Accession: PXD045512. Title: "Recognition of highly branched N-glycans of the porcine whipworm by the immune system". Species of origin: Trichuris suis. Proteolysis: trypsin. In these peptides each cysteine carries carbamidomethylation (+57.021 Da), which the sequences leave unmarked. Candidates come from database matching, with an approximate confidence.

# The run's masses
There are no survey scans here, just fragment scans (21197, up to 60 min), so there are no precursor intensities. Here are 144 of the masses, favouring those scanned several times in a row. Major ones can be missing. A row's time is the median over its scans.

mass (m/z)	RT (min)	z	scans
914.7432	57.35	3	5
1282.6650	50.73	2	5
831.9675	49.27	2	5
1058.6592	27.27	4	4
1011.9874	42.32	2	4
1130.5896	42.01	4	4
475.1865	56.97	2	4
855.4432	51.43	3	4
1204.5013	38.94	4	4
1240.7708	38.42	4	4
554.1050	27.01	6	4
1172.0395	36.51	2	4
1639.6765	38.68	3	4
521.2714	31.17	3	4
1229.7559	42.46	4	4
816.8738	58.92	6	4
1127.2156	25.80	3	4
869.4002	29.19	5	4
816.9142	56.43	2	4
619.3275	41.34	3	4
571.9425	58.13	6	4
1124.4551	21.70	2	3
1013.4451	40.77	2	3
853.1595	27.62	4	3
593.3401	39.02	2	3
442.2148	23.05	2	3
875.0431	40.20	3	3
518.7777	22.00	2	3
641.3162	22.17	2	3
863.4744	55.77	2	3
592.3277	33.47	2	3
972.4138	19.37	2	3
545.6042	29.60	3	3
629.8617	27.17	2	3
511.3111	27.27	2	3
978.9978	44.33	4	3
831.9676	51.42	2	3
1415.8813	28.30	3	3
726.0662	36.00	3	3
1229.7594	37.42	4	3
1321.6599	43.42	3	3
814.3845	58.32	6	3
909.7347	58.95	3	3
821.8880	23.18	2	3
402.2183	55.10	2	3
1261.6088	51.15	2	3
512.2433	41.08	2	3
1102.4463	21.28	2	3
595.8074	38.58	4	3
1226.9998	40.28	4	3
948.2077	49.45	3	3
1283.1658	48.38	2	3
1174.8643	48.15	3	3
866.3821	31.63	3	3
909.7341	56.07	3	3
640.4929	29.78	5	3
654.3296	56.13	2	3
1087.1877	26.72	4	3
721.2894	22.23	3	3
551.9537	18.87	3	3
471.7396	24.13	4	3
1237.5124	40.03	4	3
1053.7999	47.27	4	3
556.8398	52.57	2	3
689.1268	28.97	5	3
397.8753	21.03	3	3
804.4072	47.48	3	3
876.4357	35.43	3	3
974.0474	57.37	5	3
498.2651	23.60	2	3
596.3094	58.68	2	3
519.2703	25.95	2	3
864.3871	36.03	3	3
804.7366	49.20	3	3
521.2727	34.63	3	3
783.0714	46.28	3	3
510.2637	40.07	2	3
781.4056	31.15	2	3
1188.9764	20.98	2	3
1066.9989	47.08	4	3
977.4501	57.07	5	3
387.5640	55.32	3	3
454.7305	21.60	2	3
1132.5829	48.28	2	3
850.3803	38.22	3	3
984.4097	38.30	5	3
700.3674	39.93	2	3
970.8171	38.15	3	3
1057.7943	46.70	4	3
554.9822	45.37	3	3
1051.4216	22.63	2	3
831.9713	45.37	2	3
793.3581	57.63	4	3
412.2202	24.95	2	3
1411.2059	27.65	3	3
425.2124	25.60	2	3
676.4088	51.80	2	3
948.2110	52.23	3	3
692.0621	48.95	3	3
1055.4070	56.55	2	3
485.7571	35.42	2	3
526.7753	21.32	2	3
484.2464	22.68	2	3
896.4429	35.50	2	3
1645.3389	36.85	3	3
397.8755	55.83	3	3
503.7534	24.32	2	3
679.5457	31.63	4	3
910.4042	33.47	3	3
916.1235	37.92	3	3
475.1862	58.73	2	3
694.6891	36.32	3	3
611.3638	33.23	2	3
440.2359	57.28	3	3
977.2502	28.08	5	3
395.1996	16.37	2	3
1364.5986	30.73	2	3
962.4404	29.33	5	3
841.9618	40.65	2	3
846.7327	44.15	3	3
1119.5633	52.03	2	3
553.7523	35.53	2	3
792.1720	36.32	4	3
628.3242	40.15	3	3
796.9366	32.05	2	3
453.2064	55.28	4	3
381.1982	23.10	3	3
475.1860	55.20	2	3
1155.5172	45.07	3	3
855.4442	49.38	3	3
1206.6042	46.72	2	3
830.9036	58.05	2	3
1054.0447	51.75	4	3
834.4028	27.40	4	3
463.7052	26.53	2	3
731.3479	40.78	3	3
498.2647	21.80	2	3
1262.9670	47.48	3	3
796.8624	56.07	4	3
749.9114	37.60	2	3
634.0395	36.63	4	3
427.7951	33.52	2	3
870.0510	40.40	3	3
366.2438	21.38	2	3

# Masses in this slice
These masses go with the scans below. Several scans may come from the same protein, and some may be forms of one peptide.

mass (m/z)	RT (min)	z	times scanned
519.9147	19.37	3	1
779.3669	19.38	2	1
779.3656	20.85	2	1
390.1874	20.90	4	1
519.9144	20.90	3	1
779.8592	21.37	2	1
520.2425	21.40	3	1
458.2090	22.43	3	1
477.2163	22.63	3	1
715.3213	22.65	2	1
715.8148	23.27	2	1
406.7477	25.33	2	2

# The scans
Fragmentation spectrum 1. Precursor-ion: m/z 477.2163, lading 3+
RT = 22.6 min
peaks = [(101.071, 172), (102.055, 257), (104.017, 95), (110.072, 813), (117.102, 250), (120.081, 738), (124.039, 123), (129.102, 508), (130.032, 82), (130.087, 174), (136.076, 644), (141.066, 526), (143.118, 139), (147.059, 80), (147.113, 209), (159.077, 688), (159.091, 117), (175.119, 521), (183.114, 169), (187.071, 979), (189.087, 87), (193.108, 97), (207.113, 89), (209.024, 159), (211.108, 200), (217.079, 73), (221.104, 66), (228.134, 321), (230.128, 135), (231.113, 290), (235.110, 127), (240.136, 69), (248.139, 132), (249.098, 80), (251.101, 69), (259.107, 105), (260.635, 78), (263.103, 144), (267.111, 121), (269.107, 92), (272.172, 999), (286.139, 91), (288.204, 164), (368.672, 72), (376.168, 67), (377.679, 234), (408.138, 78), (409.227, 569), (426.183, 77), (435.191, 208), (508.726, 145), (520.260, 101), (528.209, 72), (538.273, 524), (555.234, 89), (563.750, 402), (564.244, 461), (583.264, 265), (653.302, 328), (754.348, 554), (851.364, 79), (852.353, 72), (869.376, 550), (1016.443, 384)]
Suggested sequence: GEVQFDTDEHPR
Confidence: 0.99
From: Acetyl-CoA C-acetyltransferase (M513_10372, A0A085NEL3)
Ion assignments:
101.071: Q immonium
102.055: E immonium
110.072: H immonium
120.081: F immonium
159.077: a2
175.119: y1
187.071: b2
228.134: internal VQ
235.110: internal FD-CO
249.098: internal EH-H2O
260.635: y4-H2O^2
263.103: internal FD
267.111: internal EH
272.172: y2
286.139: b3
368.672: y6-H2O^2
377.679: y6^2
409.227: y3
426.183: y7-H2O^2
435.191: y7^2
508.726: y8^2
520.260: y4-H2O
538.273: y4
563.750: y9-H2O^2
564.244: y9-NH3^2
653.302: y5
754.348: y6
851.364: y7-H2O
852.353: y7-NH3
869.376: y7
1016.443: y8

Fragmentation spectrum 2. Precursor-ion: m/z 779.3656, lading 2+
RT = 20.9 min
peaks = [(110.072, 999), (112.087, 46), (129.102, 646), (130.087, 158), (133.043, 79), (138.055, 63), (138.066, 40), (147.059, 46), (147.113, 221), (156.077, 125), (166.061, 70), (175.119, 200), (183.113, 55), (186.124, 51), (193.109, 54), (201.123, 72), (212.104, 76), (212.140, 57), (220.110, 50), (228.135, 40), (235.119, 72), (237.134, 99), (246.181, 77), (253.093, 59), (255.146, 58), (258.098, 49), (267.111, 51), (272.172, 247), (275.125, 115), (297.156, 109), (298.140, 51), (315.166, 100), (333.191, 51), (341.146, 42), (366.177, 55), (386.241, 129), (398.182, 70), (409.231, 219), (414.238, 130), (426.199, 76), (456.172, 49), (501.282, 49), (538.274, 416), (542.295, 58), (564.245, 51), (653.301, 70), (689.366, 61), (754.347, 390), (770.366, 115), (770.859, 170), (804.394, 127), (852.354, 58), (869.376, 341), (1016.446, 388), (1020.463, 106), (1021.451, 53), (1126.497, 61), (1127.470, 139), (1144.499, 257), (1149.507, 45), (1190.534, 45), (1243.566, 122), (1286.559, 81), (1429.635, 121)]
Against scan 1, the neutral mass is about 128.09 Da heavier. Shared peaks include scan 1's y1, y2, y3, y4, y5, y6, y7 and y8. Moved by the same mass: that scan's b2 to 315.166 (b3 here), b3 to 414.238 (b4 here).
Suggested sequence: KGEVQFDTDEHPR
Confidence: 0.99
From: Acetyl-CoA C-acetyltransferase (M513_10372, A0A085NEL3)
Ion assignments:
110.072: H immonium
112.087: R-NH3 immonium
175.119: y1
186.124: b2
228.135: internal VQ
235.119: internal HP
255.146: y2-NH3
267.111: internal EH
272.172: y2
297.156: b3-H2O
298.140: b3-NH3
315.166: b3
386.241: a4
409.231: y3
414.238: b4
538.274: y4
542.295: b5
564.245: y9-NH3^2
653.301: y5
689.366: b6
754.347: y6
770.366: precursor-H2O^2
770.859: precursor-NH3^2
804.394: b7
852.354: y7-NH3
869.376: y7
1016.446: y8
1020.463: b9
1126.497: y9-H2O
1127.470: y9-NH3
1144.499: y9
1149.507: b10
1243.566: y10
1286.559: b11
1429.635: y12

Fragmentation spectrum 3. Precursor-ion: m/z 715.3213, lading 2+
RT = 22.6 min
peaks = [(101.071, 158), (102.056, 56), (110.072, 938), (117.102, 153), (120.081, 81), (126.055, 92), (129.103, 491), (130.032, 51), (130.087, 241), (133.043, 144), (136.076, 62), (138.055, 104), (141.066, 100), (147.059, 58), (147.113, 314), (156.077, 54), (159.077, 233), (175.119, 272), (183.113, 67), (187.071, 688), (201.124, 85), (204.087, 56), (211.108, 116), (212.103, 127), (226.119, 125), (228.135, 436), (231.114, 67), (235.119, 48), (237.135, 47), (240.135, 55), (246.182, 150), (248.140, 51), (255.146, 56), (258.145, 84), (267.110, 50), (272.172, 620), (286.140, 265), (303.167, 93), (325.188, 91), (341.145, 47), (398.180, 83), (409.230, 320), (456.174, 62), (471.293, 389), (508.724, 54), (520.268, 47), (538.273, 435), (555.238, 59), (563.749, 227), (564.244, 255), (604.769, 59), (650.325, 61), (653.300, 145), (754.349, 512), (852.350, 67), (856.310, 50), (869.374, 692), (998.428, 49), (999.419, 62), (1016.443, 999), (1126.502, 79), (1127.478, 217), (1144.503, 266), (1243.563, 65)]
Same neutral mass as scan 1, in a different charge state and at about the same time. Recurring here: that scan's y2, y3, y4, y5, y6, y7, y8 and y8^2.
Suggested sequence: GEVQFDTDEHPR
Confidence: 0.99
From: Acetyl-CoA C-acetyltransferase (M513_10372, A0A085NEL3)
Ion assignments:
101.071: Q immonium
102.056: E immonium
110.072: H immonium
120.081: F immonium
159.077: a2
175.119: y1
187.071: b2
228.135: internal VQ
235.119: internal HP
255.146: y2-NH3
258.145: a3
267.110: internal EH
272.172: y2
286.140: b3
409.230: y3
508.724: y8^2
520.268: y4-H2O
538.273: y4
563.749: y9-H2O^2
564.244: y9-NH3^2
653.300: y5
754.349: y6
852.350: y7-NH3
869.374: y7
998.428: y8-H2O
999.419: y8-NH3
1016.443: y8
1127.478: y9-NH3
1144.503: y9
1243.563: y10

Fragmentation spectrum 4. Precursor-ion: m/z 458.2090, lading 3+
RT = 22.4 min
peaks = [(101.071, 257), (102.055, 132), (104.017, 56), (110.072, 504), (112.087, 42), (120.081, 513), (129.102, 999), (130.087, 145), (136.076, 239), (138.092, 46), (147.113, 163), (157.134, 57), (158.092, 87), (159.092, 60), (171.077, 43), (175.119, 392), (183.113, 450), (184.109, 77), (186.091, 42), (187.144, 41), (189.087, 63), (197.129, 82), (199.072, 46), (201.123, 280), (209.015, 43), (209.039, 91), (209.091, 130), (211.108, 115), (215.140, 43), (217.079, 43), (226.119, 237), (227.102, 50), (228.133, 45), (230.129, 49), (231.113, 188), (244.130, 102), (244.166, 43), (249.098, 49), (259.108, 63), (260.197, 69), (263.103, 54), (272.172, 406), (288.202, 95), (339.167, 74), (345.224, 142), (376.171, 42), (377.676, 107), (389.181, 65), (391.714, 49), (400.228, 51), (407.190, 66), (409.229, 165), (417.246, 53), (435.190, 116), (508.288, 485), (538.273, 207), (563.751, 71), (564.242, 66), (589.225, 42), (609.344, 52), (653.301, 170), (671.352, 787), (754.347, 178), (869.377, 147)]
Compared with scan 1, the neutral mass is about 57.02 Da lighter. The peaks in common include that scan's y2, y3, y4, y5, y6, y6^2, y7 and y7^2.
Suggested sequence: EVQFDTDEHPR
Confidence: 0.99
From: Acetyl-CoA C-acetyltransferase (M513_10372, A0A085NEL3)
Ion assignments:
101.071: Q immonium
102.055: a1
110.072: H immonium
112.087: R-NH3 immonium
120.081: F immonium
158.092: y1-NH3
175.119: y1
201.123: a2
211.108: b2-H2O
272.172: y2
339.167: b3-H2O
377.676: y6^2
409.229: y3
435.190: y7^2
538.273: y4
563.751: y9-H2O^2
564.242: y9-NH3^2
653.301: y5
754.347: y6
869.377: y7

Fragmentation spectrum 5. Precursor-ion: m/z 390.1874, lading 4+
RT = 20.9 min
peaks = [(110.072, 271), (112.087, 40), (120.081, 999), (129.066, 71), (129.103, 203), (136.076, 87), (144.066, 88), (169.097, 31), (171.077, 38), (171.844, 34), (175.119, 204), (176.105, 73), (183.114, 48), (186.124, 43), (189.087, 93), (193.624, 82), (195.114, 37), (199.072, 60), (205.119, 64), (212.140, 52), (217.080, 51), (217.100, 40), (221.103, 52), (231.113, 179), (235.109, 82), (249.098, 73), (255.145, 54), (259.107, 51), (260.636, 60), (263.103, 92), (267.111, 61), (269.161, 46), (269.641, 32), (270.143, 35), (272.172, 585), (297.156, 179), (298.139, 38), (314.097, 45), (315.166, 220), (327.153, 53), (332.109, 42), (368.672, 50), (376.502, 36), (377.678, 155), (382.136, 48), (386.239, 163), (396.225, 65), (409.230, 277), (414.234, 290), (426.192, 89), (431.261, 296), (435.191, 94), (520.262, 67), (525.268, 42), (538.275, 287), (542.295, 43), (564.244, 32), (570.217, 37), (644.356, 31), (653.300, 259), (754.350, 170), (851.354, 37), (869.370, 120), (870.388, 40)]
Same neutral mass as scan 2, at another charge and at about the same time. The peaks in common include scan 2's b5, y1, y2, y3, y4, y5, y6 and y7.
Suggested sequence: KGEVQFDTDEHPR
Confidence: 0.99
From: Acetyl-CoA C-acetyltransferase (M513_10372, A0A085NEL3)
Ion assignments:
110.072: H immonium
112.087: R-NH3 immonium
120.081: F immonium
169.097: b2-NH3
175.119: y1
186.124: b2
189.087: internal DT-CO
199.072: internal DT-H2O
205.119: y3^2
217.080: internal DT
235.109: internal FD-CO
249.098: internal EH-H2O
255.145: y2-NH3
260.636: y4-H2O^2
263.103: internal FD
267.111: internal EH
269.641: y4^2
272.172: y2
297.156: b3-H2O
298.139: b3-NH3
314.097: internal DTD-H2O
315.166: b3
327.153: y5^2
332.109: internal DTD
368.672: y6-H2O^2
377.678: y6^2
382.136: internal DEH
386.239: a4
396.225: b4-H2O
409.230: y3
414.234: b4
435.191: y7^2
520.262: y4-H2O
525.268: b5-NH3
538.275: y4
542.295: b5
564.244: y9-NH3^2
653.300: y5
754.350: y6
869.370: y7

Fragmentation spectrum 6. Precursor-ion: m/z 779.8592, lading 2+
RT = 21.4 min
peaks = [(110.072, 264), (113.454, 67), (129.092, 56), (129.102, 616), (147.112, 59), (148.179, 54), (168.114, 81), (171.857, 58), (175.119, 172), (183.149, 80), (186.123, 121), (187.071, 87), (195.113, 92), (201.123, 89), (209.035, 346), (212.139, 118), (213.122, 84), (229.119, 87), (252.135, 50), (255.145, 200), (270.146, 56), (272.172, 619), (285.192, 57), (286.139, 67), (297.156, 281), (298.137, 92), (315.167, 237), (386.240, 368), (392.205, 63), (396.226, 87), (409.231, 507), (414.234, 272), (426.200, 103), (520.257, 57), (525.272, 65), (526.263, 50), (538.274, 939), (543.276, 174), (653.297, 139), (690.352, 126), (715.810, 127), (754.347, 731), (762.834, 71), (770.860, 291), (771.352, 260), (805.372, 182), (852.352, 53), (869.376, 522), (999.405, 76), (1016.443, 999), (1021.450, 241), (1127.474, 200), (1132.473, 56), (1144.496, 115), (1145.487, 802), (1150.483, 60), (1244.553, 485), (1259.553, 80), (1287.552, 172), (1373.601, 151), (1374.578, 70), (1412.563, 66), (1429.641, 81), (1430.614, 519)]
Against scan 5, this peptide measures about 0.98 Da heavier. Recurring here: that scan's b4, y1, y2, y3, y4, y5, y6 and y7. Moved by the same mass: scan 5's b5 to 543.276.
Suggested sequence: KGEVQ[Deamidated]FDTDEHPR
Confidence: 0.99
From: Acetyl-CoA C-acetyltransferase (M513_10372, A0A085NEL3)
Ion assignments:
110.072: H immonium
168.114: b2-H2O
175.119: y1
186.123: b2
187.071: internal GE
201.123: internal EV-CO
229.119: internal EV
255.145: y2-NH3
272.172: y2
286.139: internal GEV
297.156: b3-H2O
298.137: b3-NH3
315.167: b3
386.240: a4
392.205: y3-NH3
396.226: b4-H2O
409.231: y3
414.234: b4
520.257: y4-H2O
525.272: b5-H2O
538.274: y4
543.276: b5
653.297: y5
690.352: b6
715.810: y12^2
754.347: y6
770.860: precursor-H2O^2
771.352: precursor-NH3^2
805.372: b7
852.352: y7-NH3
869.376: y7
999.405: y8-NH3
1016.443: y8
1021.450: b9
1127.474: y9-H2O
1132.473: b10-H2O
1145.487: y9
1150.483: b10
1244.553: y10
1259.553: a11
1287.552: b11
1373.601: y11
1430.614: y12

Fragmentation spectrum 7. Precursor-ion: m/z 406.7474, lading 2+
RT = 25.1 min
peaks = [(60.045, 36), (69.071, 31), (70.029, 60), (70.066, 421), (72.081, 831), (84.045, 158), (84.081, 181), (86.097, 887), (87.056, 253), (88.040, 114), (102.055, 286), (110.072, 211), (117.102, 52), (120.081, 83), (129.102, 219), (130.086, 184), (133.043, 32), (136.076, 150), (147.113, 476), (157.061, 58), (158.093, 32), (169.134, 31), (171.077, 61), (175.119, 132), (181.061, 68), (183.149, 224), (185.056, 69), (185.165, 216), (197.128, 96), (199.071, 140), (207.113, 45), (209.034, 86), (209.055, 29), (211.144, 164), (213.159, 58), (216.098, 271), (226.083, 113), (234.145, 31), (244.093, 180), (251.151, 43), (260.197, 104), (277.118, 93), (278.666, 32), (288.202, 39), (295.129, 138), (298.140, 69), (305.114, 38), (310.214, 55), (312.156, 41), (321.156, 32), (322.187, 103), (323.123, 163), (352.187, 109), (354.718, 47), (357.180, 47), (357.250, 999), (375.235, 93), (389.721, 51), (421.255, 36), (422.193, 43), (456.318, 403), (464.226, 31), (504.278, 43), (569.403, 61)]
Suggested sequence: NEIVPIK
Confidence: 0.99
From: Acetyl-CoA C-acetyltransferase (M513_10372, A0A085NEL3)
Ion assignments:
70.066: P immonium
72.081: V immonium
84.045: E-H2O immonium
84.081: K-NH3 immonium
86.097: L/I immonium
87.056: a1
102.055: E immonium
129.102: y1-H2O
130.086: y1-NH3
147.113: y1
169.134: internal VP-CO
183.149: internal PI-CO
185.165: internal IV-CO
197.128: internal VP
211.144: internal PI
213.159: internal IV
216.098: a2
226.083: b2-H2O
244.093: b2
260.197: y2
310.214: internal IVP
357.180: b3
357.250: y3
456.318: y4
569.403: y5

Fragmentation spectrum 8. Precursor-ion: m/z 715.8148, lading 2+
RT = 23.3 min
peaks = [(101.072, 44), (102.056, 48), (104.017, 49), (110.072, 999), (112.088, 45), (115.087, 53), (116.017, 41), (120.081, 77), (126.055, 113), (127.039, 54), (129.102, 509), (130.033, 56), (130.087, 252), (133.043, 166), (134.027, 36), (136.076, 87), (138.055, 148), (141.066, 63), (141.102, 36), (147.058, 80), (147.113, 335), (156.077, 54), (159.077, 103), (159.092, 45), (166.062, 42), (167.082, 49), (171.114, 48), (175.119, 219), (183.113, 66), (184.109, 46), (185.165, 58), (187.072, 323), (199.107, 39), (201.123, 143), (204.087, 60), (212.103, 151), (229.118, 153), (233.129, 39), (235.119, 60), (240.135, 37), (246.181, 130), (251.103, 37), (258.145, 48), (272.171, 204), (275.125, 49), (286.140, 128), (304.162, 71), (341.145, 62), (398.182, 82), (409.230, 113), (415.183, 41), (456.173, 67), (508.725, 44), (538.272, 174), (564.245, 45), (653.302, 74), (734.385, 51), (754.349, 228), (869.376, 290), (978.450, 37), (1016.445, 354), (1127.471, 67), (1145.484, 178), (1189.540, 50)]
Against scan 3, this peptide measures about 0.99 Da heavier. Shared peaks include scan 3's y2, y3, y4, y5, y6, y7, y8 and y8^2. Shifted by that mass: that scan's y9 to 1145.484.
Suggested sequence: GEVQ[Deamidated]FDTDEHPR
Confidence: 0.99
From: Acetyl-CoA C-acetyltransferase (M513_10372, A0A085NEL3)
Ion assignments:
102.056: E immonium
110.072: H immonium
112.088: R-NH3 immonium
120.081: F immonium
159.077: a2
175.119: y1
187.072: b2
201.123: internal EV-CO
229.118: internal EV
235.119: internal HP
258.145: a3
272.171: y2
286.140: b3
409.230: y3
415.183: b4
508.725: y8^2
538.272: y4
564.245: y9-H2O^2
653.302: y5
754.349: y6
869.376: y7
1016.445: y8
1127.471: y9-H2O
1145.484: y9

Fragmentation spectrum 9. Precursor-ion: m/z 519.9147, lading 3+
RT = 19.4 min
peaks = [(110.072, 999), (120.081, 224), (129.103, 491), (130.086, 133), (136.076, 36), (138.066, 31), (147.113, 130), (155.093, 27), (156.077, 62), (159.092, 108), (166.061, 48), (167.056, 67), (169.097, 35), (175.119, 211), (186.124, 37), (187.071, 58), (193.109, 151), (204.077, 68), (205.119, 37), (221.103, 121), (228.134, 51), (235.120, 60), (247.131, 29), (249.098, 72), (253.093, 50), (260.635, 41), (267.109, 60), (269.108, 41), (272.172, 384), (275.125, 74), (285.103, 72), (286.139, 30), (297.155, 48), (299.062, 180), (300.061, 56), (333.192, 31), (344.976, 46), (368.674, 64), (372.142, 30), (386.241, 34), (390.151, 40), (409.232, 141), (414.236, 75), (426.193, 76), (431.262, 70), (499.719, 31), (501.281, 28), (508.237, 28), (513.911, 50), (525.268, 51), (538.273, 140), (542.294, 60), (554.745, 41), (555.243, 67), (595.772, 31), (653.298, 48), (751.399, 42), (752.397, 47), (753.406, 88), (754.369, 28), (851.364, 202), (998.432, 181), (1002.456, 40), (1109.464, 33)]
Same neutral mass as scan 5, in a different charge state, but 2 min earlier. The peaks in common include scan 5's b4, b5, y1, y2, y3, y3^2, y4 and y5.
Suggested sequence: KGEVQFDTDEHPR
Confidence: 0.99
From: Acetyl-CoA C-acetyltransferase (M513_10372, A0A085NEL3)
Ion assignments:
110.072: H immonium
120.081: F immonium
169.097: b2-NH3
175.119: y1
186.124: b2
187.071: internal GE
205.119: y3^2
228.134: internal VQ
235.120: internal HP
249.098: internal EH-H2O
260.635: y4-H2O^2
267.109: internal EH
272.172: y2
286.139: internal GEV
297.155: b3-H2O
368.674: y6-H2O^2
386.241: a4
409.232: y3
414.236: b4
499.719: y8-H2O^2
513.911: precursor-H2O^3
525.268: b5-NH3
538.273: y4
542.294: b5
653.298: y5
851.364: y7-H2O
998.432: y8-H2O
1002.456: b9-H2O

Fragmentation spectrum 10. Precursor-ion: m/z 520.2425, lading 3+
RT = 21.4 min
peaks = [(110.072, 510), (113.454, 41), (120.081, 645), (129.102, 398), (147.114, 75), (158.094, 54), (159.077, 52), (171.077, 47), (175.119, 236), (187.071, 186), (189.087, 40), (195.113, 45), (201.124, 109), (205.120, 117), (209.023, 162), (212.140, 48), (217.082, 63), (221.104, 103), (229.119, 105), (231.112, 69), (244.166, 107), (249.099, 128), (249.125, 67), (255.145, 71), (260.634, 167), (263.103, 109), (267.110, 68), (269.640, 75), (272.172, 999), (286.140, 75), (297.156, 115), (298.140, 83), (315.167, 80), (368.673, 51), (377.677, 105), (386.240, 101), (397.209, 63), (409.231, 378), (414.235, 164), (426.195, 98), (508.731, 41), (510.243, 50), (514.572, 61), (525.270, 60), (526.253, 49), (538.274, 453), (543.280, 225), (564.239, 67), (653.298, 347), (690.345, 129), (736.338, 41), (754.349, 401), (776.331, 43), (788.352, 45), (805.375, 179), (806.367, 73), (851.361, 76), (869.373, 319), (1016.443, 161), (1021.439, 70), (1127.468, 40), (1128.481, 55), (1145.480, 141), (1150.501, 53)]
Same neutral mass as scan 6, at another charge and at about the same time. The peaks in common include scan 6's y2, y3, y4, y5, y6, y7, y8 and y9.
Suggested sequence: KGEVQ[Deamidated]FDTDEHPR
Confidence: 0.99
From: Acetyl-CoA C-acetyltransferase (M513_10372, A0A085NEL3)
Ion assignments:
110.072: H immonium
120.081: F immonium
158.094: y1-NH3
159.077: internal GE-CO
175.119: y1
187.071: internal GE
189.087: internal DT-CO
201.124: internal EV-CO
205.120: y3^2
217.082: internal DT
229.119: internal EV
249.099: internal EH-H2O
255.145: y2-NH3
260.634: y4-H2O^2
263.103: internal FD
267.110: internal EH
269.640: y4^2
272.172: y2
286.140: internal GEV
297.156: b3-H2O
298.140: b3-NH3
315.167: b3
368.673: y6-H2O^2
377.677: y6^2
386.240: a4
397.209: b4-NH3
409.231: y3
414.235: b4
508.731: y8^2
514.572: precursor-NH3^3
525.270: b5-H2O
526.253: b5-NH3
538.274: y4
543.280: b5
564.239: y9-H2O^2
653.298: y5
690.345: b6
736.338: y6-H2O
754.349: y6
788.352: b7-NH3
805.375: b7
851.361: y7-H2O
869.373: y7
1016.443: y8
1021.439: b9
1127.468: y9-H2O
1128.481: y9-H2O iso1
1145.480: y9
1150.501: b10

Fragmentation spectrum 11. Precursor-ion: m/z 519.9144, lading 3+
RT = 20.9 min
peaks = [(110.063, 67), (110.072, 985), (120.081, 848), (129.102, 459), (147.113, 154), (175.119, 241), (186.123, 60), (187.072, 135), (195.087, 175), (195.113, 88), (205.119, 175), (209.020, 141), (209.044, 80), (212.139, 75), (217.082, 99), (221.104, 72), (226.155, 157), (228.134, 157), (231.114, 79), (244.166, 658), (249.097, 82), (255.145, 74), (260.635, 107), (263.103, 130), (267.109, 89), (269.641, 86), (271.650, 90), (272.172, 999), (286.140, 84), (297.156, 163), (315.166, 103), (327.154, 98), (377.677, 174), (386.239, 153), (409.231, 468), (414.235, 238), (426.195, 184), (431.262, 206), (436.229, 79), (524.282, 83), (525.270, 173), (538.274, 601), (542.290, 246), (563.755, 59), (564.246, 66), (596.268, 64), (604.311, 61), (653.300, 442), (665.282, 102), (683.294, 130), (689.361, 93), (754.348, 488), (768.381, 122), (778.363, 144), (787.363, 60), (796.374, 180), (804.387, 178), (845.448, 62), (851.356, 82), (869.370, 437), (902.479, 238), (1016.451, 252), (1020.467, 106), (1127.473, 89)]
The same neutral mass as scan 5, in a different charge state and at about the same time. The peaks in common include scan 5's y3^2, y4, y4^2, y5, y5^2, y6, y6^2 and y7.
Suggested sequence: KGEVQFDTDEHPR
Confidence: 0.99
From: Acetyl-CoA C-acetyltransferase (M513_10372, A0A085NEL3)
Ion assignments:
110.072: H immonium
120.081: F immonium
175.119: y1
186.123: b2
187.072: internal GE
205.119: y3^2
217.082: internal DT
228.134: internal VQ
249.097: internal EH-H2O
255.145: y2-NH3
260.635: y4-H2O^2
263.103: internal FD
267.109: internal EH
269.641: y4^2
271.650: b5^2
272.172: y2
286.140: internal GEV
297.156: b3-H2O
315.166: b3
327.154: y5^2
377.677: y6^2
386.239: a4
409.231: y3
414.235: b4
524.282: b5-H2O
525.270: b5-NH3
538.274: y4
542.290: b5
563.755: y9-H2O^2
564.246: y9-NH3^2
653.300: y5
689.361: b6
754.348: y6
787.363: b7-NH3
804.387: b7
851.356: y7-H2O
869.370: y7
1016.451: y8
1020.467: b9
1127.473: y9-NH3

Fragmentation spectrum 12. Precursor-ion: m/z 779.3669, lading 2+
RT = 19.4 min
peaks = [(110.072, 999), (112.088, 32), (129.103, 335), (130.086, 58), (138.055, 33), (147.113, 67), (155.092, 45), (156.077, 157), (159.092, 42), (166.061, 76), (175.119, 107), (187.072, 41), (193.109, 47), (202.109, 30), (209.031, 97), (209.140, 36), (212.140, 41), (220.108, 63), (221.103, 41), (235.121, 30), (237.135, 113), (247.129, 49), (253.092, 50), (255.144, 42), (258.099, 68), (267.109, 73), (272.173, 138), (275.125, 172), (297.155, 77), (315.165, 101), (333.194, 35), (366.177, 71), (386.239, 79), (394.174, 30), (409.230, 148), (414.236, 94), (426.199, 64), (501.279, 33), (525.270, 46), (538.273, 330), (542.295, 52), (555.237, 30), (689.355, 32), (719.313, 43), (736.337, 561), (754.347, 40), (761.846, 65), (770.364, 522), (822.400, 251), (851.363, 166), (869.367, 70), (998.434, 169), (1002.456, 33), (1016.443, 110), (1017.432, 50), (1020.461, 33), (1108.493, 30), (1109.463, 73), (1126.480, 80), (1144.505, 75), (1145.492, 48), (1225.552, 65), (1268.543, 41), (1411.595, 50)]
Same neutral mass as scan 5, in a different charge state, but 2 min earlier. The peaks in common include that scan's b4, b5, y1, y2, y3, y4, y6 and y7.
Suggested sequence: KGEVQFDTDEHPR
Confidence: 0.99
From: Acetyl-CoA C-acetyltransferase (M513_10372, A0A085NEL3)
Ion assignments:
110.072: H immonium
112.088: R-NH3 immonium
175.119: y1
187.072: internal GE
235.121: internal HP
255.144: y2-NH3
267.109: internal EH
272.173: y2
297.155: b3-H2O
315.165: b3
386.239: a4
409.230: y3
414.236: b4
525.270: b5-NH3
538.273: y4
542.295: b5
689.355: b6
736.337: y6-H2O
754.347: y6
770.364: precursor-H2O^2
851.363: y7-H2O
869.367: y7
998.434: y8-H2O
1002.456: b9-H2O
1016.443: y8
1020.461: b9
1126.480: y9-H2O
1144.505: y9
1225.552: y10-H2O
1268.543: b11-H2O

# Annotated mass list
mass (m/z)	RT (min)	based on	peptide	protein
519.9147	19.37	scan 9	KGEVQFDTDEHPR	Acetyl-CoA C-acetyltransferase (A0A085NEL3)
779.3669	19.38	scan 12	KGEVQFDTDEHPR	Acetyl-CoA C-acetyltransferase (A0A085NEL3)
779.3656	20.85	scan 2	KGEVQFDTDEHPR	Acetyl-CoA C-acetyltransferase (A0A085NEL3)
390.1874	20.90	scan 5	KGEVQFDTDEHPR	Acetyl-CoA C-acetyltransferase (A0A085NEL3)
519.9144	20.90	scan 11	KGEVQFDTDEHPR	Acetyl-CoA C-acetyltransferase (A0A085NEL3)
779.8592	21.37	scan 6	KGEVQ[Deamidated]FDTDEHPR	Acetyl-CoA C-acetyltransferase (A0A085NEL3)
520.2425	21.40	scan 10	KGEVQ[Deamidated]FDTDEHPR	Acetyl-CoA C-acetyltransferase (A0A085NEL3)
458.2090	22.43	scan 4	EVQFDTDEHPR	Acetyl-CoA C-acetyltransferase (A0A085NEL3)
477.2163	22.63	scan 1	GEVQFDTDEHPR	Acetyl-CoA C-acetyltransferase (A0A085NEL3)
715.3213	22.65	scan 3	GEVQFDTDEHPR	Acetyl-CoA C-acetyltransferase (A0A085NEL3)
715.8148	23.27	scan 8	GEVQ[Deamidated]FDTDEHPR	Acetyl-CoA C-acetyltransferase (A0A085NEL3)
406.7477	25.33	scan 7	NEIVPIK	Acetyl-CoA C-acetyltransferase (A0A085NEL3)

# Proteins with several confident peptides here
- Scans 1, 2, 3, 4, 5, 6, 7, 8, 9, 10, 11 and 12: 4 peptides of Acetyl-CoA C-acetyltransferase (M513_10372, A0A085NEL3). These scans cover residues 201-207 and 212-224 of its 397 residues.